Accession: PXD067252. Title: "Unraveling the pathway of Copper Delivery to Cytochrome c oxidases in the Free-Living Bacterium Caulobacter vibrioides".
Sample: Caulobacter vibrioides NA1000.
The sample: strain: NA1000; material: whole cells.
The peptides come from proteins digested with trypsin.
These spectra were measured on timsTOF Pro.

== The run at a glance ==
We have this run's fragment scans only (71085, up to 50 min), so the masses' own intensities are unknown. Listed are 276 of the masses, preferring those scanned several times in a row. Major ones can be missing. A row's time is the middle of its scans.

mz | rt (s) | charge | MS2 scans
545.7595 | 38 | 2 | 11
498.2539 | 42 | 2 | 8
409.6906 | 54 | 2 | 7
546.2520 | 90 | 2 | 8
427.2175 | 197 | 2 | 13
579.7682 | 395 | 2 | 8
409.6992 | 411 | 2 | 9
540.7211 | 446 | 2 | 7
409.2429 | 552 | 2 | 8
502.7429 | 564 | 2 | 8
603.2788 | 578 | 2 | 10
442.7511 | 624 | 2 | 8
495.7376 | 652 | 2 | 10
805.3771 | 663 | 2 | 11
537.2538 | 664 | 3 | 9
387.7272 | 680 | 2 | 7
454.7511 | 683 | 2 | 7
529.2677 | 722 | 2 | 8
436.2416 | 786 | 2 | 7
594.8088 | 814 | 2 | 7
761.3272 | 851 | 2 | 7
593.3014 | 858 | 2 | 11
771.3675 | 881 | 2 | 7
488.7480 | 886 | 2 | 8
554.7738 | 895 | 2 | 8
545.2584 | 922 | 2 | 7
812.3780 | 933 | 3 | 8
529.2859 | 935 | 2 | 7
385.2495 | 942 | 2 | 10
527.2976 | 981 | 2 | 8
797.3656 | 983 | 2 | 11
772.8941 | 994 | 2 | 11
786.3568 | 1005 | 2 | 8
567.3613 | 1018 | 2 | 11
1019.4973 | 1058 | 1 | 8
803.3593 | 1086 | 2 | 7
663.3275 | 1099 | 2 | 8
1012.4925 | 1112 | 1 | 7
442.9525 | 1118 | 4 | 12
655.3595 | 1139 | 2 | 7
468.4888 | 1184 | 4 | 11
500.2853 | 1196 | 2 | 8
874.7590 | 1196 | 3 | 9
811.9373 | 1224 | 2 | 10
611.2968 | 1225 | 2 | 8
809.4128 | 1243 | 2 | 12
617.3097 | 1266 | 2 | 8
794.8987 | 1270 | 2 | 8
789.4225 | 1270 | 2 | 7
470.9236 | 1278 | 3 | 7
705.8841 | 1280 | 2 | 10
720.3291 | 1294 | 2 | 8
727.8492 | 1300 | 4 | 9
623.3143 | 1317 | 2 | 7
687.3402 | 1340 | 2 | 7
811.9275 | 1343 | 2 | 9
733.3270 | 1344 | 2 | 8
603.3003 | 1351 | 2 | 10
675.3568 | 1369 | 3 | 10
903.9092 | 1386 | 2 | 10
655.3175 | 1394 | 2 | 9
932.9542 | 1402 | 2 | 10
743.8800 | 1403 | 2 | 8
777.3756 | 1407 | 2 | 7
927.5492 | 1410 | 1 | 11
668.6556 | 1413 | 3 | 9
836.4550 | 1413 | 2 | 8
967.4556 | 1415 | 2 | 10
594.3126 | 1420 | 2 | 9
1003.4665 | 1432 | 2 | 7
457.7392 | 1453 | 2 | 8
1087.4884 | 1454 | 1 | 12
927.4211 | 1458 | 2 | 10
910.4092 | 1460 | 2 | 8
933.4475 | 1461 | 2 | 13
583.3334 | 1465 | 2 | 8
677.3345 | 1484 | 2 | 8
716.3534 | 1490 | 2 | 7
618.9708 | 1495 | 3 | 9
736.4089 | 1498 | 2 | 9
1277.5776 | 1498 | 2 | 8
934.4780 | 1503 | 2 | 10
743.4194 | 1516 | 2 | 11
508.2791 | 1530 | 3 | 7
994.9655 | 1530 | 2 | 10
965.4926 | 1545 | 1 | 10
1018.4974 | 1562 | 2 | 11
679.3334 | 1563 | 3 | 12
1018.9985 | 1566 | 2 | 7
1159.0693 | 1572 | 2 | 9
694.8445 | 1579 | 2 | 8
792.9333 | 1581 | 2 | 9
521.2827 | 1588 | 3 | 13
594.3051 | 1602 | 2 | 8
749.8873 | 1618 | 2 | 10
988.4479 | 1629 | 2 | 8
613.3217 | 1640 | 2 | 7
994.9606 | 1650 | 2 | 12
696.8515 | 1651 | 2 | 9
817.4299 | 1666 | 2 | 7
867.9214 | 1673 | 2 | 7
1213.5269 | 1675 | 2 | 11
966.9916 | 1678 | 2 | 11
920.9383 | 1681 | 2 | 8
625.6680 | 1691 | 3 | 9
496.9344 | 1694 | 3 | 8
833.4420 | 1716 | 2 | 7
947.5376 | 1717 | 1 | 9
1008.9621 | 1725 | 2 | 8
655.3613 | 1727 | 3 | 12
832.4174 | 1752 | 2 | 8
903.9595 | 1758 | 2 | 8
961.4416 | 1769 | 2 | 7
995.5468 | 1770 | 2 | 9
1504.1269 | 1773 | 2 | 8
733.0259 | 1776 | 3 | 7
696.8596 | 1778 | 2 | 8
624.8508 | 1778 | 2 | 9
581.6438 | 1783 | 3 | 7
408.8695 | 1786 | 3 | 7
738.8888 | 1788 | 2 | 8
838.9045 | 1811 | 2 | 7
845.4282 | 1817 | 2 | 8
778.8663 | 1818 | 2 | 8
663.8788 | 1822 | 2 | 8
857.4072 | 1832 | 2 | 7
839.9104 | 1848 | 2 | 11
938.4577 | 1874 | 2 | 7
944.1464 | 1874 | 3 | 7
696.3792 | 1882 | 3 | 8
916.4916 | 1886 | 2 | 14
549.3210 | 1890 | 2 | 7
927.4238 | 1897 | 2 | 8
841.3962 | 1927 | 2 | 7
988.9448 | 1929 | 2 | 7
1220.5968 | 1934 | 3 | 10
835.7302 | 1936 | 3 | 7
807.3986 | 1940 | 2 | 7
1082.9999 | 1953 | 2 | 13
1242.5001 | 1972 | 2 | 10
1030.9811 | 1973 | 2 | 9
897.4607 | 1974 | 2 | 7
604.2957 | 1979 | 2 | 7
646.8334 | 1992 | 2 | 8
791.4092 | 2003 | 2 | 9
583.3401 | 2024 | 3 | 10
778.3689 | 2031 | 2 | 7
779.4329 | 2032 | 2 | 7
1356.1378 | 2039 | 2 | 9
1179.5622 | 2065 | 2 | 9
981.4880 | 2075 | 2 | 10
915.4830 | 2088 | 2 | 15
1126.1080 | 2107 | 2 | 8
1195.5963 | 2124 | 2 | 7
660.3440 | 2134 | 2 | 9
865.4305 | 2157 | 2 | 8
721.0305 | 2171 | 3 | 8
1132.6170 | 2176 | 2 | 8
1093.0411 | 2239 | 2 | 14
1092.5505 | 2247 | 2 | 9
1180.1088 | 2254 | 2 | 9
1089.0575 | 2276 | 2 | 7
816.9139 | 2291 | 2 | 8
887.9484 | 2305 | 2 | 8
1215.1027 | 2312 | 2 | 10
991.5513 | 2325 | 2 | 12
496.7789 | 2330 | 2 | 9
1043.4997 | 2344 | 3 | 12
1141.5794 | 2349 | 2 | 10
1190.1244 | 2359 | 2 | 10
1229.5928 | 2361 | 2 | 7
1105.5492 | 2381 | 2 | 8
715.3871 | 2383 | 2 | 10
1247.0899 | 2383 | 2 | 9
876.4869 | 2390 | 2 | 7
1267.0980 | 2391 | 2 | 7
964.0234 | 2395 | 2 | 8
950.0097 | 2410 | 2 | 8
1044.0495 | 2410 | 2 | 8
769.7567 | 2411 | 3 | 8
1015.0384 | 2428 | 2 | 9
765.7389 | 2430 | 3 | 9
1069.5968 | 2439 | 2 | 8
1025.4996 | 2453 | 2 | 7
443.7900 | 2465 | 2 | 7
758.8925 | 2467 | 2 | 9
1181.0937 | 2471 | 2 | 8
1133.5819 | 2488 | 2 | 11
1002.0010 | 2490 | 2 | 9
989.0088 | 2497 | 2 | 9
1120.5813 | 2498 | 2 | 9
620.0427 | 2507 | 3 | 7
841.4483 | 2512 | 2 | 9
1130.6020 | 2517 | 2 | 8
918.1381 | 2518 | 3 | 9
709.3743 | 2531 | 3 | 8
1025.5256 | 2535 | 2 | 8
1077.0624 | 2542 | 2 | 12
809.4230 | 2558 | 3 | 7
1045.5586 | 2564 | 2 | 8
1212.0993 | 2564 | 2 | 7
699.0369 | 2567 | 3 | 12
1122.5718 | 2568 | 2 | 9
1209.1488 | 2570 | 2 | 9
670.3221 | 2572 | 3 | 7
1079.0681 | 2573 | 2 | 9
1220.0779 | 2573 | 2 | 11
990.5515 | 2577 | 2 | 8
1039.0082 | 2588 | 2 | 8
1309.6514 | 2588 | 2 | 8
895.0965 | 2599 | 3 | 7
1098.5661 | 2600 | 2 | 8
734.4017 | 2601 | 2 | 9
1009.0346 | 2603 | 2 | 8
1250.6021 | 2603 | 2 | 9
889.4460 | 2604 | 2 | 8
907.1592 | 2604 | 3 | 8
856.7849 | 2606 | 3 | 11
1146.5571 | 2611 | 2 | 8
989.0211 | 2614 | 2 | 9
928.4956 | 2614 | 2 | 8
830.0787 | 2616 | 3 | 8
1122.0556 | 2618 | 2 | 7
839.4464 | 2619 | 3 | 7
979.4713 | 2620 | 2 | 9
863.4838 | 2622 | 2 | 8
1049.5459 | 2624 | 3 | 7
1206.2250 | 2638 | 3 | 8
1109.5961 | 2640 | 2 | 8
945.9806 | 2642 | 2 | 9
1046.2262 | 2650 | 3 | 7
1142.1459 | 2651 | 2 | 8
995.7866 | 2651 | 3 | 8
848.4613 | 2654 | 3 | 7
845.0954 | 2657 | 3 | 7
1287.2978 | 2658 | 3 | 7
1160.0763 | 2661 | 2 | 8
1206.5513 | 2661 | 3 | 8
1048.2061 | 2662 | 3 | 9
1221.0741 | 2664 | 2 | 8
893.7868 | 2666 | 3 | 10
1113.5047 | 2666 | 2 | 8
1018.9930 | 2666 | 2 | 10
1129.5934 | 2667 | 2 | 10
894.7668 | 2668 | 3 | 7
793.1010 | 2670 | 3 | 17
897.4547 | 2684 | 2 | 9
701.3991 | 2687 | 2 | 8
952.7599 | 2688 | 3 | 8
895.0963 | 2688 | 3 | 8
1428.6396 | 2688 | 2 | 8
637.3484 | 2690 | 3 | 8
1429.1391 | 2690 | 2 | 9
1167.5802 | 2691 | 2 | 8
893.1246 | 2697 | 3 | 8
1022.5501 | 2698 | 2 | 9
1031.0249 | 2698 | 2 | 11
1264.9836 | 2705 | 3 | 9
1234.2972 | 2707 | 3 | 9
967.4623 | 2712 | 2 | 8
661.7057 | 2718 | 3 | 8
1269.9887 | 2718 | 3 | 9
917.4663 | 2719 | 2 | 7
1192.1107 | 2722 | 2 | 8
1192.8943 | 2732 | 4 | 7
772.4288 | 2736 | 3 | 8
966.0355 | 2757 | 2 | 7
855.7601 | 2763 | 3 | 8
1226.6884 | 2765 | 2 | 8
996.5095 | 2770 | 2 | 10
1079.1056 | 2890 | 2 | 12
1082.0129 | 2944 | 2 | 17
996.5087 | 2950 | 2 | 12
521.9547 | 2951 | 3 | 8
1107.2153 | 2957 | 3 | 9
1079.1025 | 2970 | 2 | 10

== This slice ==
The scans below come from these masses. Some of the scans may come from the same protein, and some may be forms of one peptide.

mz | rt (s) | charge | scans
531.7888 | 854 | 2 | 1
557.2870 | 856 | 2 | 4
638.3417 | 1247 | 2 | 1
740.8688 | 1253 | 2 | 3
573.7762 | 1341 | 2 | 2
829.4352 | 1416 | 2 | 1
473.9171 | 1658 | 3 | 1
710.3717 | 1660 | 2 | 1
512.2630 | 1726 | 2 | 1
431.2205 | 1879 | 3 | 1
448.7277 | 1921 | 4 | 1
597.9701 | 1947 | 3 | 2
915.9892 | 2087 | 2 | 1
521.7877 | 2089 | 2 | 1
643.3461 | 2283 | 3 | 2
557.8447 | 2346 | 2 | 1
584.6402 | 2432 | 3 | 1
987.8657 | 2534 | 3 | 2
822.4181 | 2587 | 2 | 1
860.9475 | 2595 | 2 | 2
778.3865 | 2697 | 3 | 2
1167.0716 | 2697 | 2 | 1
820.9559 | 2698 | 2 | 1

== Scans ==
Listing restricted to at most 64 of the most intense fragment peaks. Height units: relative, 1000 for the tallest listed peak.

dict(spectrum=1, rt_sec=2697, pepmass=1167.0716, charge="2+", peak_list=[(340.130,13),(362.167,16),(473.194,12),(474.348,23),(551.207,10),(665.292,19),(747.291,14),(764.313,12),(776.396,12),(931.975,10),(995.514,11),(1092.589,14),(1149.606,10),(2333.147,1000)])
Peptide call: SDAAQGYAVFGYVVEGMDVVKK
Conf.: 0.60
Could also be: something unlisted, probability 0.40
Identified fragments:
| m/z | ion |
|---|---|
| 473.194 | b5 |
| 747.291 | b8-NH3 |
| 764.313 | b8 |
| 2333.147 | parent |

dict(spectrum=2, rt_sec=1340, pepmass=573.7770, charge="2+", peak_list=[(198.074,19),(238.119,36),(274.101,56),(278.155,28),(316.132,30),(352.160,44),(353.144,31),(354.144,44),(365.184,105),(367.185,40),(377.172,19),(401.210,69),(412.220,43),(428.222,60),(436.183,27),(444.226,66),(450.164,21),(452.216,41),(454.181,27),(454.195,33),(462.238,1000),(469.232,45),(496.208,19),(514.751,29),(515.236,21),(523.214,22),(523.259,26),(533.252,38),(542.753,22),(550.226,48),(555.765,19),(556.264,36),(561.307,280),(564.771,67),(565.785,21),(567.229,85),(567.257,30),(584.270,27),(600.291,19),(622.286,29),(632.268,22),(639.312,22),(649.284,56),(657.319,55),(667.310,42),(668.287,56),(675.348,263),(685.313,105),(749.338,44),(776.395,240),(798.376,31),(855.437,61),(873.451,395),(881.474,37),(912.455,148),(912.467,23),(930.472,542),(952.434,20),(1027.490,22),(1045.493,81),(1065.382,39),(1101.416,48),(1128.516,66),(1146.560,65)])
Peptide call: TDGPTNVPSMK
Conf.: 0.99
Identified fragments:
| m/z | ion |
|---|---|
| 274.101 | b3 |
| 278.155 | y2 |
| 316.132 | int. PSM |
| 353.144 | b4-H2O |
| 365.184 | y3 |
| 412.220 | int. PTNV |
| 428.222 | y8-H2O^2 |
| 444.226 | y4-H2O |
| 454.195 | b5-H2O |
| 462.238 | y4 |
| 523.259 | y10^2 |
| 561.307 | y5 |
| 564.771 | parent-H2O^2 |
| 657.319 | a7 |
| 667.310 | b7-H2O |
| 668.287 | b7-NH3 |
| 675.348 | y6 |
| 685.313 | b7 |
| 776.395 | y7 |
| 855.437 | y8-H2O |
| 873.451 | y8 |
| 912.455 | y9-H2O |
| 930.472 | y9 |
| 1027.490 | y10-H2O |
| 1045.493 | y10 |

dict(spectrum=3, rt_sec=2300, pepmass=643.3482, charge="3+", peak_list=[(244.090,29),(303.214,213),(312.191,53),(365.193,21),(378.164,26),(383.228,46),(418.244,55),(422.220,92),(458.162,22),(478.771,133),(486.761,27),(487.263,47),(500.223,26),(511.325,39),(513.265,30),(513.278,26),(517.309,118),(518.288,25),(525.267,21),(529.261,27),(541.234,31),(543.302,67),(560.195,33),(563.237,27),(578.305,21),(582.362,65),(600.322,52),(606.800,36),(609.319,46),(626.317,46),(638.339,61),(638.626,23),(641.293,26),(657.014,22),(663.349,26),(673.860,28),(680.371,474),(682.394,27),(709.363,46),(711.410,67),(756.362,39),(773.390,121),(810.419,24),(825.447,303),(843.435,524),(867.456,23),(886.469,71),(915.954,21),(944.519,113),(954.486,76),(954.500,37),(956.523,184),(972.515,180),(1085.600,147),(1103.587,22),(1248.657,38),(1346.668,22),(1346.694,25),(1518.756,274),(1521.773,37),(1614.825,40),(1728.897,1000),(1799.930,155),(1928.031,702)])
Peptide call: KAPITAENFLYYVDKR
Conf.: 0.99
Identified fragments:
| m/z | ion |
|---|---|
| 303.214 | y2 |
| 312.191 | int. PIT |
| 378.164 | int. YVD |
| 383.228 | int. APIT |
| 418.244 | y3 |
| 422.220 | y6^2 |
| 486.761 | b9^2 |
| 511.325 | b5 |
| 517.309 | y4 |
| 543.302 | b10^2 |
| 582.362 | b6 |
| 609.319 | y9^2 |
| 626.317 | int. PITAEN |
| 663.349 | y5-NH3 |
| 680.371 | y5 |
| 709.363 | y11^2 |
| 711.410 | b7 |
| 825.447 | b8 |
| 843.435 | y6 |
| 944.519 | a9 |
| 954.500 | b9-H2O |
| 956.523 | y7 |
| 972.515 | b9 |
| 1085.600 | b10 |
| 1103.587 | y8 |
| 1248.657 | b11 |
| 1346.668 | y10 |
| 1518.756 | y12 |
| 1614.825 | y13-NH3 |
| 1728.897 | y14 |
| 1799.930 | y15 |
| 1928.031 | parent |

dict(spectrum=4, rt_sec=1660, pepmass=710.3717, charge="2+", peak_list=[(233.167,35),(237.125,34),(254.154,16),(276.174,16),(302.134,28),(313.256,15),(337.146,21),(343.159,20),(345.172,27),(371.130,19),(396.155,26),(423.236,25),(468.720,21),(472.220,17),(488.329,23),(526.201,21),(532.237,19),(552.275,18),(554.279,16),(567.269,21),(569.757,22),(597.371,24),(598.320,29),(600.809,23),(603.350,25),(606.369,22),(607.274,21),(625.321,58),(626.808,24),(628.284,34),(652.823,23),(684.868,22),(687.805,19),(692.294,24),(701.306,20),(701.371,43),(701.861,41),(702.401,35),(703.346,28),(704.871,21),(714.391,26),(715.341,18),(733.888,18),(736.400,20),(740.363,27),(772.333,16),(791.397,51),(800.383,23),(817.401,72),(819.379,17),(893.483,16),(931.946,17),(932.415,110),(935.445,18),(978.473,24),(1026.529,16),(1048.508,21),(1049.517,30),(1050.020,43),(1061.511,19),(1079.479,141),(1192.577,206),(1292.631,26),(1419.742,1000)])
Peptide call: KVLFDQHEFTR
Conf.: 0.99
Identified fragments:
| m/z | ion |
|---|---|
| 313.256 | a3 |
| 345.172 | y5^2 |
| 423.236 | y3 |
| 488.329 | b4 |
| 552.275 | y4 |
| 603.350 | b5 |
| 701.371 | parent-H2O^2 |
| 701.861 | parent-NH3^2 |
| 714.391 | b6-NH3 |
| 800.383 | y6-NH3 |
| 817.401 | y6 |
| 932.415 | y7 |
| 1079.479 | y8 |
| 1192.577 | y9 |
| 1419.742 | parent |

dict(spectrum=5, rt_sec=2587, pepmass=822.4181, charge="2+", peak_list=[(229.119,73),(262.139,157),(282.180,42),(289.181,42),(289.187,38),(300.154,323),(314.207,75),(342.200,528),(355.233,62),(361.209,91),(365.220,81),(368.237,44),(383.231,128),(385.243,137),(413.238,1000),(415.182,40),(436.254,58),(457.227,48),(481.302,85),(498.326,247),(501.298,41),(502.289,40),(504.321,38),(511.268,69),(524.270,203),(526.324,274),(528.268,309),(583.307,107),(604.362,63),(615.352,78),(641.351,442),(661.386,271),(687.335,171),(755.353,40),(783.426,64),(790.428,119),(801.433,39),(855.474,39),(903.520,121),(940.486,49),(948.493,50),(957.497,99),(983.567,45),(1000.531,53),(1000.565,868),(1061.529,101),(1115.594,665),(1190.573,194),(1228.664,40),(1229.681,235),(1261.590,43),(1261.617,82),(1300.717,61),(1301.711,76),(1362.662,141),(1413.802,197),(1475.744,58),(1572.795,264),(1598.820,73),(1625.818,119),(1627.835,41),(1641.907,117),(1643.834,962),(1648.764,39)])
Peptide call: APITAENFLYYVDK
Conf.: 0.99
Identified fragments:
| m/z | ion |
|---|---|
| 262.139 | y2 |
| 282.180 | b3 |
| 355.233 | a4 |
| 361.209 | y3 |
| 365.220 | b4-H2O |
| 383.231 | b4 |
| 436.254 | b5-H2O |
| 524.270 | y4 |
| 583.307 | b6 |
| 687.335 | y5 |
| 940.486 | b9-NH3 |
| 957.497 | b9 |
| 1061.529 | y8 |
| 1190.573 | y9 |
| 1261.617 | y10 |
| 1362.662 | y11 |
| 1475.744 | y12 |
| 1572.795 | y13 |
| 1643.834 | parent |
Probably co-isolated: IDIALDPLEGTTLAAK (2+, m/z 820.96): b2 229.119, y3 289.187, b3 342.200, b4 413.238, b5 526.324, y6 604.362, b6 641.351, y7 661.386, y8 790.428, y9 903.520, y10 1000.565, y11 1115.594

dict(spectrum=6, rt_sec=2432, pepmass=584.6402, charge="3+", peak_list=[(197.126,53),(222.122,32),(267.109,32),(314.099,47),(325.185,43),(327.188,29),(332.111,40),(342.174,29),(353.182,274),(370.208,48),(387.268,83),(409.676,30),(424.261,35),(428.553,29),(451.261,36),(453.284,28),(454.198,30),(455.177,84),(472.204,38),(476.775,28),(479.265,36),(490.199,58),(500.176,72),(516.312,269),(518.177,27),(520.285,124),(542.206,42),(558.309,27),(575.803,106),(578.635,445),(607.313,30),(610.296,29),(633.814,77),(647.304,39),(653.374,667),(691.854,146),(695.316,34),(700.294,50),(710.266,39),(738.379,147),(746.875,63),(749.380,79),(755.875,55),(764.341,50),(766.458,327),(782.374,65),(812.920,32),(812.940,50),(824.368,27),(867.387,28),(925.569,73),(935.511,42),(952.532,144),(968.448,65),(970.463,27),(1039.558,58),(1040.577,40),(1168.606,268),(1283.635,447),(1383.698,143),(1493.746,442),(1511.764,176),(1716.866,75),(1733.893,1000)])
Peptide call: QLQVDESWIHEIVR
Conf.: 0.99
Identified fragments:
| m/z | ion |
|---|---|
| 267.109 | int. HE |
| 327.188 | y5^2 |
| 353.182 | b3-NH3 |
| 370.208 | b3 |
| 387.268 | y3 |
| 451.261 | b4-H2O |
| 472.204 | int. QVDE |
| 476.775 | y7^2 |
| 516.312 | y4 |
| 520.285 | y8^2 |
| 575.803 | y9-H2O^2 |
| 578.635 | parent-H2O^3 |
| 610.296 | b10-NH3^2 |
| 633.814 | y10-NH3^2 |
| 653.374 | y5 |
| 691.854 | y11^2 |
| 746.875 | y12-H2O^2 |
| 755.875 | y12^2 |
| 766.458 | y6 |
| 782.374 | b7-H2O |
| 935.511 | y7-NH3 |
| 952.532 | y7 |
| 968.448 | b8-H2O |
| 1039.558 | y8 |
| 1168.606 | y9 |
| 1283.635 | y10 |
| 1493.746 | y12-NH3 |

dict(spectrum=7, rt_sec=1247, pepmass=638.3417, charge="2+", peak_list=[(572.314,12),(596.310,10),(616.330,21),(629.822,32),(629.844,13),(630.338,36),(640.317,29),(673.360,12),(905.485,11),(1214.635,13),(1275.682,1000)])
Peptide call: RFEAVTGATPAR
Conf.: 0.60
Could also be: something unlisted, probability 0.40
Identified fragments:
| m/z | ion |
|---|---|
| 572.314 | y6 |
| 629.822 | parent-NH3^2 |
| 673.360 | y7 |
| 1275.682 | parent |

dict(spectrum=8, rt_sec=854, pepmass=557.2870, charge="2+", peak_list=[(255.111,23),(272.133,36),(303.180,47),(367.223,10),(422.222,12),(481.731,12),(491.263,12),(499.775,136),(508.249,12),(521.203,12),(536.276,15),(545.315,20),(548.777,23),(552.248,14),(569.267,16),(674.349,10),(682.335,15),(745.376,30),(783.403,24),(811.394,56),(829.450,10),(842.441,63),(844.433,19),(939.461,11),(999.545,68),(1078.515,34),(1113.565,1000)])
Peptide call: DRPAEIEQR
Conf.: 0.99
Identified fragments:
| m/z | ion |
|---|---|
| 255.111 | b2-NH3 |
| 272.133 | b2 |
| 303.180 | y2 |
| 422.222 | b4-H2O |
| 491.263 | y8-NH3^2 |
| 499.775 | y8^2 |
| 545.315 | y4 |
| 548.777 | parent-NH3^2 |
| 552.248 | b5-NH3 |
| 569.267 | b5 |
| 674.349 | y5 |
| 745.376 | y6 |
| 783.403 | a7 |
| 811.394 | b7 |
| 842.441 | y7 |
| 939.461 | b8 |
| 1113.565 | parent |

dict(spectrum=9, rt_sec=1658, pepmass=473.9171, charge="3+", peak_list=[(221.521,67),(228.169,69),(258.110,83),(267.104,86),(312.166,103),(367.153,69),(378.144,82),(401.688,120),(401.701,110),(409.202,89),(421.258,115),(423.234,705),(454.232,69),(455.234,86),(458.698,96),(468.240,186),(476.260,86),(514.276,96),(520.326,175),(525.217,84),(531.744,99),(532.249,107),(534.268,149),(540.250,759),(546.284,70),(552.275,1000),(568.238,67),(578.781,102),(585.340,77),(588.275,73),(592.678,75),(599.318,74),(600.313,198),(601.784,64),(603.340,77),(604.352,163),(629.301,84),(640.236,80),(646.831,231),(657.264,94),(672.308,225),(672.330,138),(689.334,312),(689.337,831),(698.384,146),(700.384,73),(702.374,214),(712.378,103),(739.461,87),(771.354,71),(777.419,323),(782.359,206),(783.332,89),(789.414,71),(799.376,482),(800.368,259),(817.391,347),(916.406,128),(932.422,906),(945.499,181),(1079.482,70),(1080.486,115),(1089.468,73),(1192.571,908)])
The same neutral mass as scan 4, at another charge and at about the same time. Recurring here: scan 4's b5, y3, y4, y6, y7, y8 and y9.
Peptide call: KVLFDQHEFTR
Conf.: 0.99
Identified fragments:
| m/z | ion |
|---|---|
| 228.169 | b2 |
| 409.202 | y6^2 |
| 423.234 | y3 |
| 468.240 | parent-NH3^3 |
| 531.744 | y8-NH3^2 |
| 532.249 | y8-NH3^2 13C |
| 534.268 | y4-H2O |
| 540.250 | y8^2 |
| 552.275 | y4 |
| 585.340 | b5-H2O |
| 588.275 | y9-NH3^2 |
| 603.340 | b5 |
| 672.308 | y5-NH3 |
| 689.337 | y5 |
| 799.376 | y6-H2O |
| 800.368 | y6-NH3 |
| 817.391 | y6 |
| 932.422 | y7 |
| 1079.482 | y8 |
| 1192.571 | y9 |

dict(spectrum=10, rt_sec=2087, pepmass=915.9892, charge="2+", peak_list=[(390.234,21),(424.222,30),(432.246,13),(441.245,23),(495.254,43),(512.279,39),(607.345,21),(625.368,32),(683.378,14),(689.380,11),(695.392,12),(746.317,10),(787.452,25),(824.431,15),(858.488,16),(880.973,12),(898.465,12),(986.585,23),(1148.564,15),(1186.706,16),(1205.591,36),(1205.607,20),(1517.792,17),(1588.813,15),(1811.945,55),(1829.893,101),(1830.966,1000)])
Peptide call: AIEESDTVKAELLEGVK
Conf.: 0.90
Identified fragments:
| m/z | ion |
|---|---|
| 432.246 | y4 |
| 746.317 | b7 |
| 787.452 | y7 |
| 858.488 | y8 |
| 986.585 | y9 |
| 1186.706 | y11 |
| 1517.792 | y14 |
| 1830.966 | parent |
Probably co-isolated: QIAGAALGTDGSVDAITAAK (2+, m/z 915.48): y4 390.234, b5 441.245, b6 512.279, b7 625.368, y7 689.380, b10 898.465, y13 1205.591, y18 1588.813

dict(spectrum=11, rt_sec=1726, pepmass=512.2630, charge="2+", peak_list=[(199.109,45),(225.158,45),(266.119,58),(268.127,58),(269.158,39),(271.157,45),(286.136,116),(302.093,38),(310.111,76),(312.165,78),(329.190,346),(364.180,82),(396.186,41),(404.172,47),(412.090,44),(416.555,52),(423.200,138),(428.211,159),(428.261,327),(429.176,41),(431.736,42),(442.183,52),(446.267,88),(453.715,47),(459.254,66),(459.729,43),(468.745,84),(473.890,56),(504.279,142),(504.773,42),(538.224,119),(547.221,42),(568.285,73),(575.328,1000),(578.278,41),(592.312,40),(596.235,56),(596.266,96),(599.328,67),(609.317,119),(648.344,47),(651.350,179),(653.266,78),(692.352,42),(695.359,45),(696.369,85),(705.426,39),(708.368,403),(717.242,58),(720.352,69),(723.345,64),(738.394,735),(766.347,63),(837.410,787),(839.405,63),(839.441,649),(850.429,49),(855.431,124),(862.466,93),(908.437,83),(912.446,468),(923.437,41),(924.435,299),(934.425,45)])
Peptide call: SPTYFVPGR
Conf.: 0.90
Identified fragments:
| m/z | ion |
|---|---|
| 268.127 | b3-H2O |
| 286.136 | b3 |
| 312.165 | y3-NH3 |
| 329.190 | y3 |
| 428.261 | y4 |
| 468.745 | y8^2 |
| 575.328 | y5 |
| 596.266 | b5 |
| 738.394 | y6 |
| 839.441 | y7 |

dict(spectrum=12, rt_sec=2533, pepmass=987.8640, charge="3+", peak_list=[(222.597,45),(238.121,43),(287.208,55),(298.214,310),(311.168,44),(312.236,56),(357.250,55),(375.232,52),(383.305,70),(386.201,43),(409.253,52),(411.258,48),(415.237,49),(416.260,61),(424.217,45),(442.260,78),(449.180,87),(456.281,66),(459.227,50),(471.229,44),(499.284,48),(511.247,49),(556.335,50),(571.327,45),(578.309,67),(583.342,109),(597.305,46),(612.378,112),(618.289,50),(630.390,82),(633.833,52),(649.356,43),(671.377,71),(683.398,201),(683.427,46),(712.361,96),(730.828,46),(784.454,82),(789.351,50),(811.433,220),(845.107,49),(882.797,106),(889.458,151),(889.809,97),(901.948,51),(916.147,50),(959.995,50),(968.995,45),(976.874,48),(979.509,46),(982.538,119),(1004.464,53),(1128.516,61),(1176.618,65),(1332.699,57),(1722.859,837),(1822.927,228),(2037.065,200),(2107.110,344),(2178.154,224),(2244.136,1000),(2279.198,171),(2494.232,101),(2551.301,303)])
Peptide call: VVVIGSGATAATLVPNIAGDC[Carbamidomethyl]EHVTLLQR
Conf.: 0.90
Identified fragments:
| m/z | ion |
|---|---|
| 298.214 | b3 |
| 416.260 | y3 |
| 456.281 | int. TLLQ |
| 578.309 | y9^2 |
| 612.378 | b7 |
| 630.390 | y5 |
| 683.398 | b8 |
| 784.454 | b9 |
| 1332.699 | y26^2 |
| 1722.859 | y15 |
| 2107.110 | y19 |
| 2178.154 | y20 |
| 2279.198 | y21 |
| 2494.232 | y24 |
| 2551.301 | y25 |

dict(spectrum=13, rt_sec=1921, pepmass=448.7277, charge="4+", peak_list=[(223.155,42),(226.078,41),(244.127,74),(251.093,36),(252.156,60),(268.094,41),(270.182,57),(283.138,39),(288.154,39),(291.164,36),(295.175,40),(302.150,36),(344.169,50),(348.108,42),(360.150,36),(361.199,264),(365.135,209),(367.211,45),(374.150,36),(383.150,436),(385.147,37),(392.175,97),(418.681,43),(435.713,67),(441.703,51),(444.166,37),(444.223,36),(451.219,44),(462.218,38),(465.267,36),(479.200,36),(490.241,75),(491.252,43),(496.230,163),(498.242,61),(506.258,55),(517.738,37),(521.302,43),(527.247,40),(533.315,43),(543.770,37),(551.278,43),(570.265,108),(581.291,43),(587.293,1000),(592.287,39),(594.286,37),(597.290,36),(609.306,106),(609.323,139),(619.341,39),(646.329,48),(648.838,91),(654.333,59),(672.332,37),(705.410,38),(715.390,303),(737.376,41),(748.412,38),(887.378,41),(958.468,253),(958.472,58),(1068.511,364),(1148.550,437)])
Peptide call: NMHLLPQAGDKPEWR
Conf.: 0.99
Identified fragments:
| m/z | ion |
|---|---|
| 244.127 | int. DK |
| 344.169 | y2-NH3 |
| 361.199 | y2 |
| 383.150 | b3 |
| 435.713 | y7-NH3^2 |
| 444.223 | y7^2 |
| 490.241 | y3 |
| 496.230 | b4 |
| 543.770 | y9^2 |
| 570.265 | y4-NH3 |
| 587.293 | y4 |
| 609.323 | b5 |
| 648.838 | y11^2 |
| 715.390 | y5 |
| 958.472 | y8 |

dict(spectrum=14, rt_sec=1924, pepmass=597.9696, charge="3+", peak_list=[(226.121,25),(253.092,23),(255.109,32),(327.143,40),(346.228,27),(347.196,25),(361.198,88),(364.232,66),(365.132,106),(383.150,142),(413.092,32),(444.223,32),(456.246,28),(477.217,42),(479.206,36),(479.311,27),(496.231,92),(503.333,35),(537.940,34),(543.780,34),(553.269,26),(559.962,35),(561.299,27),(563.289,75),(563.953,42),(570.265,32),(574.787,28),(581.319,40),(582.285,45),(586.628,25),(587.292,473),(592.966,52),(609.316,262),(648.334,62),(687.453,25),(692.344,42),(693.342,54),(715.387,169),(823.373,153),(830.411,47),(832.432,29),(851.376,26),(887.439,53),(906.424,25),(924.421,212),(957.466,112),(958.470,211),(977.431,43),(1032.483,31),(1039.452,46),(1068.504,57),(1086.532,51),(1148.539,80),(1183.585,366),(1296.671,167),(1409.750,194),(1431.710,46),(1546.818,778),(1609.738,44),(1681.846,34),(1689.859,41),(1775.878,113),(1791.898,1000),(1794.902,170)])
Same neutral mass as scan 13, in a different charge state and at about the same time. The peaks in common include scan 13's b3, b4, b5, y2, y4, y5, y7^2 and y8.
Peptide call: NMHLLPQAGDKPEWR
Conf.: 0.99
Identified fragments:
| m/z | ion |
|---|---|
| 226.121 | int. PQ |
| 361.198 | y2 |
| 364.232 | int. HLL |
| 365.132 | b3-H2O |
| 383.150 | b3 |
| 444.223 | y7^2 |
| 479.206 | b4-NH3 |
| 496.231 | b4 |
| 570.265 | y4-NH3 |
| 581.319 | a5 |
| 587.292 | y4 |
| 609.316 | b5 |
| 715.387 | y5 |
| 830.411 | y6 |
| 887.439 | y7 |
| 958.470 | y8 |
| 1068.504 | y9-H2O |
| 1086.532 | y9 |
| 1183.585 | y10 |
| 1296.671 | y11 |
| 1409.750 | y12 |
| 1431.710 | b13 |
| 1546.818 | y13 |
| 1791.898 | parent |

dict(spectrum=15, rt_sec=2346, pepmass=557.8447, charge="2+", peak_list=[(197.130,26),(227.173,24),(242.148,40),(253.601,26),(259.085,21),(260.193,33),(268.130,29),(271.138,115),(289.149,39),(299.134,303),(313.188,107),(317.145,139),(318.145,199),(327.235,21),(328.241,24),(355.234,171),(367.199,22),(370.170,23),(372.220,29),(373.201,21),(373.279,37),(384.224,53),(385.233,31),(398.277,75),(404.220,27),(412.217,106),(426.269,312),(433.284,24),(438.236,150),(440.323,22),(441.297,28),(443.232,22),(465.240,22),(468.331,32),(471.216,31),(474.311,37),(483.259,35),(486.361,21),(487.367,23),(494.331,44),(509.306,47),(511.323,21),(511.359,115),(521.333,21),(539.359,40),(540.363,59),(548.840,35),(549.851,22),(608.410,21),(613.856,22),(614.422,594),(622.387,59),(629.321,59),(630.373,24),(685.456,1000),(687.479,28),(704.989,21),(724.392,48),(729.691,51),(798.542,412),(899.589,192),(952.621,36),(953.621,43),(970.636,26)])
Peptide call: SGATIAGALLLK
Conf.: 0.99
Identified fragments:
| m/z | ion |
|---|---|
| 227.173 | int. LL |
| 242.148 | int. IAG |
| 260.193 | y2 |
| 289.149 | a4 |
| 299.134 | b4-H2O |
| 313.188 | int. IAGA |
| 317.145 | b4 |
| 355.234 | int. GALL |
| 373.279 | y3 |
| 412.217 | b5-H2O |
| 441.297 | y9-H2O^2 |
| 483.259 | b6-H2O |
| 486.361 | y4 |
| 548.840 | parent-H2O^2 |
| 614.422 | y6 |
| 629.321 | b8 |
| 685.456 | y7 |
| 724.392 | b9-H2O |
| 798.542 | y8 |
| 899.589 | y9 |
| 952.621 | y10-H2O |
| 953.621 | y10-H2O 13C |
| 970.636 | y10 |

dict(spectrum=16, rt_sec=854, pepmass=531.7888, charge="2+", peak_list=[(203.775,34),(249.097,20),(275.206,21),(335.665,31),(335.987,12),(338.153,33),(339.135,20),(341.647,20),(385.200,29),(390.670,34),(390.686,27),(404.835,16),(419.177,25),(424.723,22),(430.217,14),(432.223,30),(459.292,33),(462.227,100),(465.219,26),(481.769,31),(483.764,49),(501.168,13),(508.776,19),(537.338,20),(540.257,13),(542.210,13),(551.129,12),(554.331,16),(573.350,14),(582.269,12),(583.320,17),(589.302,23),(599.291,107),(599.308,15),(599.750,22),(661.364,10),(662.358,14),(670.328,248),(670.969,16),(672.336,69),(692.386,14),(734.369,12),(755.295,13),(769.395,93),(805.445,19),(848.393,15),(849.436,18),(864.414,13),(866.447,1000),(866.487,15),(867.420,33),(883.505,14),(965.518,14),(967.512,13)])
Peptide call: PVPVAHEASR
Conf.: 0.99
Identified fragments:
| m/z | ion |
|---|---|
| 335.665 | y6^2 |
| 385.200 | y7^2 |
| 424.723 | y8-H2O^2 |
| 462.227 | y4 |
| 582.269 | y5-NH3 |
| 599.291 | y5 |
| 670.328 | y6 |
| 769.395 | y7 |
| 849.436 | y8-NH3 |
| 866.447 | y8 |
| 965.518 | y9 |

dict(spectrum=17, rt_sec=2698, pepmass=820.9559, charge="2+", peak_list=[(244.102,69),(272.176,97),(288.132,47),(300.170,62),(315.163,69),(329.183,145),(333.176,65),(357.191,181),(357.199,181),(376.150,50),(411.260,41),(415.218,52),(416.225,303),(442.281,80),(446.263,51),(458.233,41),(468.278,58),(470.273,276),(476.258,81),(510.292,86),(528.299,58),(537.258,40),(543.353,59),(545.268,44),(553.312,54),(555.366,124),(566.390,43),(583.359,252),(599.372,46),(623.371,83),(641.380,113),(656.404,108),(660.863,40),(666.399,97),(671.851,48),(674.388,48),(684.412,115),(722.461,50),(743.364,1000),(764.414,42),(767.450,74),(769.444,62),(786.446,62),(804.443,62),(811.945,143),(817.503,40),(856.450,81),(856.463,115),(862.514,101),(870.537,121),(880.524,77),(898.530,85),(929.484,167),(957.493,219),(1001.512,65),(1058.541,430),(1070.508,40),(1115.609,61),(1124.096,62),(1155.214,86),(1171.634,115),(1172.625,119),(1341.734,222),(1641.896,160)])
Peptide call: LWGLLTTLPTEPGSR
Conf.: 0.99
Identified fragments:
| m/z | ion |
|---|---|
| 272.176 | a2 |
| 300.170 | b2 |
| 357.191 | b3 |
| 416.225 | y4 |
| 442.281 | a4 |
| 470.273 | b4 |
| 545.268 | y5 |
| 555.366 | a5 |
| 583.359 | b5 |
| 666.399 | b6-H2O |
| 684.412 | b6 |
| 743.364 | y7 |
| 764.414 | y14^2 |
| 767.450 | b7-H2O |
| 811.945 | parent-H2O^2 |
| 856.450 | y8 |
| 870.537 | a8 |
| 880.524 | b8-H2O |
| 898.530 | b8 |
| 957.493 | y9 |
| 1058.541 | y10 |
| 1171.634 | y11 |
| 1341.734 | y13 |
Probably co-isolated: IAETIIAAANEVIEGK (2+, m/z 821.45): y3 333.176, b4 415.218, y4 446.263, b5 528.299

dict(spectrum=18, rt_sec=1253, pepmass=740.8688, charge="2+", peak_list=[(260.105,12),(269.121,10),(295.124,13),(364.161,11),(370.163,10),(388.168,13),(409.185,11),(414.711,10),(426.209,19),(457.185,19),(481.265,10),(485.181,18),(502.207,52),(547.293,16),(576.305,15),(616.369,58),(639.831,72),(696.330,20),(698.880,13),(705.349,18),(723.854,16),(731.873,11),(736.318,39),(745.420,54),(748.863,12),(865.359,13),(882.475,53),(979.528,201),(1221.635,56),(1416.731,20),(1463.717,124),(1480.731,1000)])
Peptide call: AMGAGNPHETGAVLR
Conf.: 0.99
Identified fragments:
| m/z | ion |
|---|---|
| 260.105 | b3 |
| 269.121 | int. GNP |
| 364.161 | int. PHE |
| 388.168 | b5 |
| 481.265 | y9-H2O^2 |
| 485.181 | b6-NH3 |
| 502.207 | b6 |
| 547.293 | y10^2 |
| 616.369 | y6 |
| 639.831 | y13^2 |
| 705.349 | y14^2 |
| 731.873 | parent-H2O^2 |
| 736.318 | b8 |
| 745.420 | y7 |
| 865.359 | b9 |
| 882.475 | y8 |
| 979.528 | y9 |
| 1221.635 | y12 |
| 1480.731 | parent |

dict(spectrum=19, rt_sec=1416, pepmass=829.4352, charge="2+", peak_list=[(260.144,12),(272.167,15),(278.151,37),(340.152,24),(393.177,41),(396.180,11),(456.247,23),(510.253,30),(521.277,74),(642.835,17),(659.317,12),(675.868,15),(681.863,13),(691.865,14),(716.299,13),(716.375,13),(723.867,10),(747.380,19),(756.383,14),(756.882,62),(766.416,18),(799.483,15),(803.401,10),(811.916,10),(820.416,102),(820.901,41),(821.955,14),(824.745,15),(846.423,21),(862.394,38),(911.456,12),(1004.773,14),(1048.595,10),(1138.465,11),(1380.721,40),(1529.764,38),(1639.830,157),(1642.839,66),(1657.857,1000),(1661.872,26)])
Peptide call: QVEVALRPEDKDMK
Conf.: 0.90
Identified fragments:
| m/z | ion |
|---|---|
| 260.144 | y2-H2O |
| 278.151 | y2 |
| 340.152 | b3-NH3 |
| 393.177 | y3 |
| 456.247 | b4 |
| 510.253 | b5-NH3 |
| 521.277 | y4 |
| 642.835 | y11-NH3^2 |
| 681.863 | b12-H2O^2 |
| 716.299 | int. PEDKDM |
| 747.380 | b13-H2O^2 |
| 756.383 | b13^2 |
| 756.882 | y13-NH3^2 |
| 820.416 | parent-H2O^2 |
| 862.394 | y7 |
| 1380.721 | b12 |
| 1657.857 | parent |

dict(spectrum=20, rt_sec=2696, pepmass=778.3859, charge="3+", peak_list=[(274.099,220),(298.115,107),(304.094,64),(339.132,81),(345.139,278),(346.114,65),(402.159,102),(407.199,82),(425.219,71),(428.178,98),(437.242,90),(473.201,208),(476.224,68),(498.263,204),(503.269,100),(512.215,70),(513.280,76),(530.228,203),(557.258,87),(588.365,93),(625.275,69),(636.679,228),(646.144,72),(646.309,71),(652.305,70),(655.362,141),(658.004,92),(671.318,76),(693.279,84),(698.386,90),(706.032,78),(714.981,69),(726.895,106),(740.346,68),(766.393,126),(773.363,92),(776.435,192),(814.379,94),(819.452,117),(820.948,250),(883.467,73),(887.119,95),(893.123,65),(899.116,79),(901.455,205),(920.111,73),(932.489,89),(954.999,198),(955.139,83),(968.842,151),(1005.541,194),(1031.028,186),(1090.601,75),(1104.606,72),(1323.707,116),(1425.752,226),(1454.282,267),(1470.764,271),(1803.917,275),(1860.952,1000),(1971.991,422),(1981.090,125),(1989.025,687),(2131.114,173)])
Peptide call: SDAAQGYAVFGYVVEGMDVVKK
Conf.: 0.90
Identified fragments:
| m/z | ion |
|---|---|
| 274.099 | b3 |
| 304.094 | int. GMD |
| 345.139 | b4 |
| 473.201 | b5 |
| 512.215 | b6-H2O |
| 530.228 | b6 |
| 588.365 | y5 |
| 693.279 | b7 |
| 726.895 | y13-H2O^2 |
| 776.435 | y7 |
| 820.948 | y15^2 |
| 1323.707 | y12 |
| 1470.764 | y13 |
| 1803.917 | y16 |
| 1860.952 | y17 |
| 1971.991 | y18-NH3 |
| 1989.025 | y18 |
| 2131.114 | y20 |

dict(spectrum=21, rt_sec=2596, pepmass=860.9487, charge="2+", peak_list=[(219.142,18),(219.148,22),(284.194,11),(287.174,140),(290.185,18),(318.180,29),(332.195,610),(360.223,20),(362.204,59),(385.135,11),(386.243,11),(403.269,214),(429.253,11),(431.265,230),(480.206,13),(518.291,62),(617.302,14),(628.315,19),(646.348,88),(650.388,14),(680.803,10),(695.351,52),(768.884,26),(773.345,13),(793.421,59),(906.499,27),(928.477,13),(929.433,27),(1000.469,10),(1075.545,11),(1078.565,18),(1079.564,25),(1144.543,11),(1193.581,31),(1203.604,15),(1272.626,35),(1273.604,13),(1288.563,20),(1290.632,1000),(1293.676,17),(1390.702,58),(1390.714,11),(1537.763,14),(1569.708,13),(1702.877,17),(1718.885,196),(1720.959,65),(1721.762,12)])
Peptide call: IAFVPDGDLFQGVASGK
Conf.: 0.99
Identified fragments:
| m/z | ion |
|---|---|
| 318.180 | int. AFV |
| 332.195 | b3 |
| 362.204 | y4 |
| 385.135 | int. PDGD |
| 403.269 | a4 |
| 431.265 | b4 |
| 518.291 | y6 |
| 646.348 | y7 |
| 695.351 | y14^2 |
| 768.884 | y15^2 |
| 793.421 | y8 |
| 906.499 | y9 |
| 928.477 | b9 |
| 1075.545 | b10 |
| 1078.565 | y11 |
| 1193.581 | y12 |
| 1203.604 | b11 |
| 1272.626 | y13-H2O |
| 1273.604 | y13-NH3 |
| 1290.632 | y13 |

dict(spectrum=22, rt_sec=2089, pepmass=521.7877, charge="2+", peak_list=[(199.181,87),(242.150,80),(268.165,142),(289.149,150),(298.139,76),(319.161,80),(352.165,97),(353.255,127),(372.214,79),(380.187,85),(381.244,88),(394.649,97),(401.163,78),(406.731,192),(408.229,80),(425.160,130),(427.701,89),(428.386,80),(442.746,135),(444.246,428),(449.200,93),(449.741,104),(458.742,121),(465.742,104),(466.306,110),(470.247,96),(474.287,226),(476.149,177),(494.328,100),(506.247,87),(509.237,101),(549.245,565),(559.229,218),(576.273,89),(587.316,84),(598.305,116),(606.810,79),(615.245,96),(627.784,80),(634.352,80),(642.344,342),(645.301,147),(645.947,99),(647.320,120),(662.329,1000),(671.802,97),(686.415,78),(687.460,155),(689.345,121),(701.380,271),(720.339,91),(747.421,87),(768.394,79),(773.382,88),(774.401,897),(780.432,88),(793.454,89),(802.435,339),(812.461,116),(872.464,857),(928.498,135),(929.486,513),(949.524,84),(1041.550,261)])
Peptide call: LGPILDQMR
Conf.: 0.99
Identified fragments:
| m/z | ion |
|---|---|
| 268.165 | b3 |
| 353.255 | a4 |
| 381.244 | b4 |
| 494.328 | b5 |
| 549.245 | y4 |
| 645.301 | y5-NH3 |
| 662.329 | y5 |
| 872.464 | y7 |
| 929.486 | y8 |

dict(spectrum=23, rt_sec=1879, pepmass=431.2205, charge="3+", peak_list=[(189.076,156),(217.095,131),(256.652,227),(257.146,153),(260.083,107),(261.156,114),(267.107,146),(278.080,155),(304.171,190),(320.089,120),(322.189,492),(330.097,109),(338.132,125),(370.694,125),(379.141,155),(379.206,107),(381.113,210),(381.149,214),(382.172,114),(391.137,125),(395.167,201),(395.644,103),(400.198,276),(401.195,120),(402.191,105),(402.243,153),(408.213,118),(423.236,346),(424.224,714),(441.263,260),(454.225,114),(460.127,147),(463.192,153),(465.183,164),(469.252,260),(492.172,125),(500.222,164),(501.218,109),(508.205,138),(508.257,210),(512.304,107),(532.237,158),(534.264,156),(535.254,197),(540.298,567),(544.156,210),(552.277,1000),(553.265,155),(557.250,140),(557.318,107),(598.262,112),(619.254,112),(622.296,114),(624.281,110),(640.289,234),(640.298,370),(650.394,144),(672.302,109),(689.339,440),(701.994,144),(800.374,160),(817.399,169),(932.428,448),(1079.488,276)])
Relative to scan 4, this peptide measures about 128.09 Da lighter. The peaks in common include that scan's y3, y4, y6, y7 and y8.
Peptide call: VLFDQHEFTR
Conf.: 0.98
Identified fragments:
| m/z | ion |
|---|---|
| 370.694 | b6^2 |
| 395.167 | int. QHE |
| 400.198 | y6-H2O^2 |
| 423.236 | y3 |
| 534.264 | y4-H2O |
| 535.254 | y4-NH3 |
| 552.277 | y4 |
| 672.302 | y5-NH3 |
| 689.339 | y5 |
| 800.374 | y6-NH3 |
| 817.399 | y6 |
| 932.428 | y7 |
| 1079.488 | y8 |

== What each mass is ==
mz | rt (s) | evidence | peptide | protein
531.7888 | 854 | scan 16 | PVPVAHEASR | ftrA
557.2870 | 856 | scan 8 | DRPAEIEQR | norM
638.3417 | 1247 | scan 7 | RFEAVTGATPAR (uncertain) | ftrA, if the peptide is right
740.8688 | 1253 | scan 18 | AMGAGNPHETGAVLR | norM
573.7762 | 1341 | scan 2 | TDGPTNVPSMK | peptidylprolyl isomerase (A0A0H3C5B3)
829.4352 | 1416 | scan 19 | QVEVALRPEDKDMK | Cyclohexanone monooxygenase (A0A0H3C9A6)
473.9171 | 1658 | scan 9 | KVLFDQHEFTR | Cyclohexanone monooxygenase (A0A0H3C9A6)
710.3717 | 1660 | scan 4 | KVLFDQHEFTR | Cyclohexanone monooxygenase (A0A0H3C9A6)
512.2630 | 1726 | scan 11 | SPTYFVPGR | Cyclohexanone monooxygenase (A0A0H3C9A6)
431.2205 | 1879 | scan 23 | VLFDQHEFTR | Cyclohexanone monooxygenase (A0A0H3C9A6)
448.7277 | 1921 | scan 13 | NMHLLPQAGDKPEWR | Cyclohexanone monooxygenase (A0A0H3C9A6)
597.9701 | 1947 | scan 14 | NMHLLPQAGDKPEWR | Cyclohexanone monooxygenase (A0A0H3C9A6)
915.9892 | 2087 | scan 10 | AIEESDTVKAELLEGVK | Cyclohexanone monooxygenase (A0A0H3C9A6)
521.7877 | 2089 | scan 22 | LGPILDQMR | ftrA
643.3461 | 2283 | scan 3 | KAPITAENFLYYVDKR | peptidylprolyl isomerase (A0A0H3C5B3)
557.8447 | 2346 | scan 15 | SGATIAGALLLK | uppP
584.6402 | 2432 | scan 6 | QLQVDESWIHEIVR | Cyclohexanone monooxygenase (A0A0H3C9A6)
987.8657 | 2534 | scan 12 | VVVIGSGATAATLVPNIAGDC[Carbamidomethyl]EHVTLLQR | Cyclohexanone monooxygenase (A0A0H3C9A6)
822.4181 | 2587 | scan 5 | APITAENFLYYVDK | peptidylprolyl isomerase (A0A0H3C5B3)
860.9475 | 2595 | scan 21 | IAFVPDGDLFQGVASGK | Cyclohexanone monooxygenase (A0A0H3C9A6)
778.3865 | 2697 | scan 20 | SDAAQGYAVFGYVVEGMDVVKK | peptidylprolyl isomerase (A0A0H3C5B3)
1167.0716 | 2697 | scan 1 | SDAAQGYAVFGYVVEGMDVVKK (uncertain) | peptidylprolyl isomerase (A0A0H3C5B3), if the peptide is right
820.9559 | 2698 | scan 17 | LWGLLTTLPTEPGSR | uppP

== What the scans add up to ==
- Scans 2, 3, 5 and 20: 4 peptides of peptidylprolyl isomerase (CCNA_01030, A0A0H3C5B3). These scans cover residues 53-68, 152-173 and 179-189 of its 205 residues. Scan 1 may belong here too.
- Scans 4, 6, 9, 10, 11, 12, 13, 14, 19, 21 and 23: 9 peptides of Cyclohexanone monooxygenase (CCNA_01410, A0A0H3C9A6). These scans cover residues 191-228, 239-252, 254-264, 266-282, 306-322, 429-442 and 460-474 of its 499 residues.
- Scans 8 and 18: 2 peptides of Probable multidrug resistance protein NorM (norM, P58163). These scans cover residues 96-110 and 251-259 of its 471 residues.
- Scans 15 and 17: 2 peptides of Undecaprenyl-diphosphatase (uppP, B8H6C3). These scans cover residues 64-78 and 165-176 of its 266 residues.
- Scans 16 and 22: 2 peptides of AraC-family transcription regulator FtrA (ftrA, A0A0H3CCD4). These scans cover residues 207-225 of its 319 residues. Scan 7 may belong here too.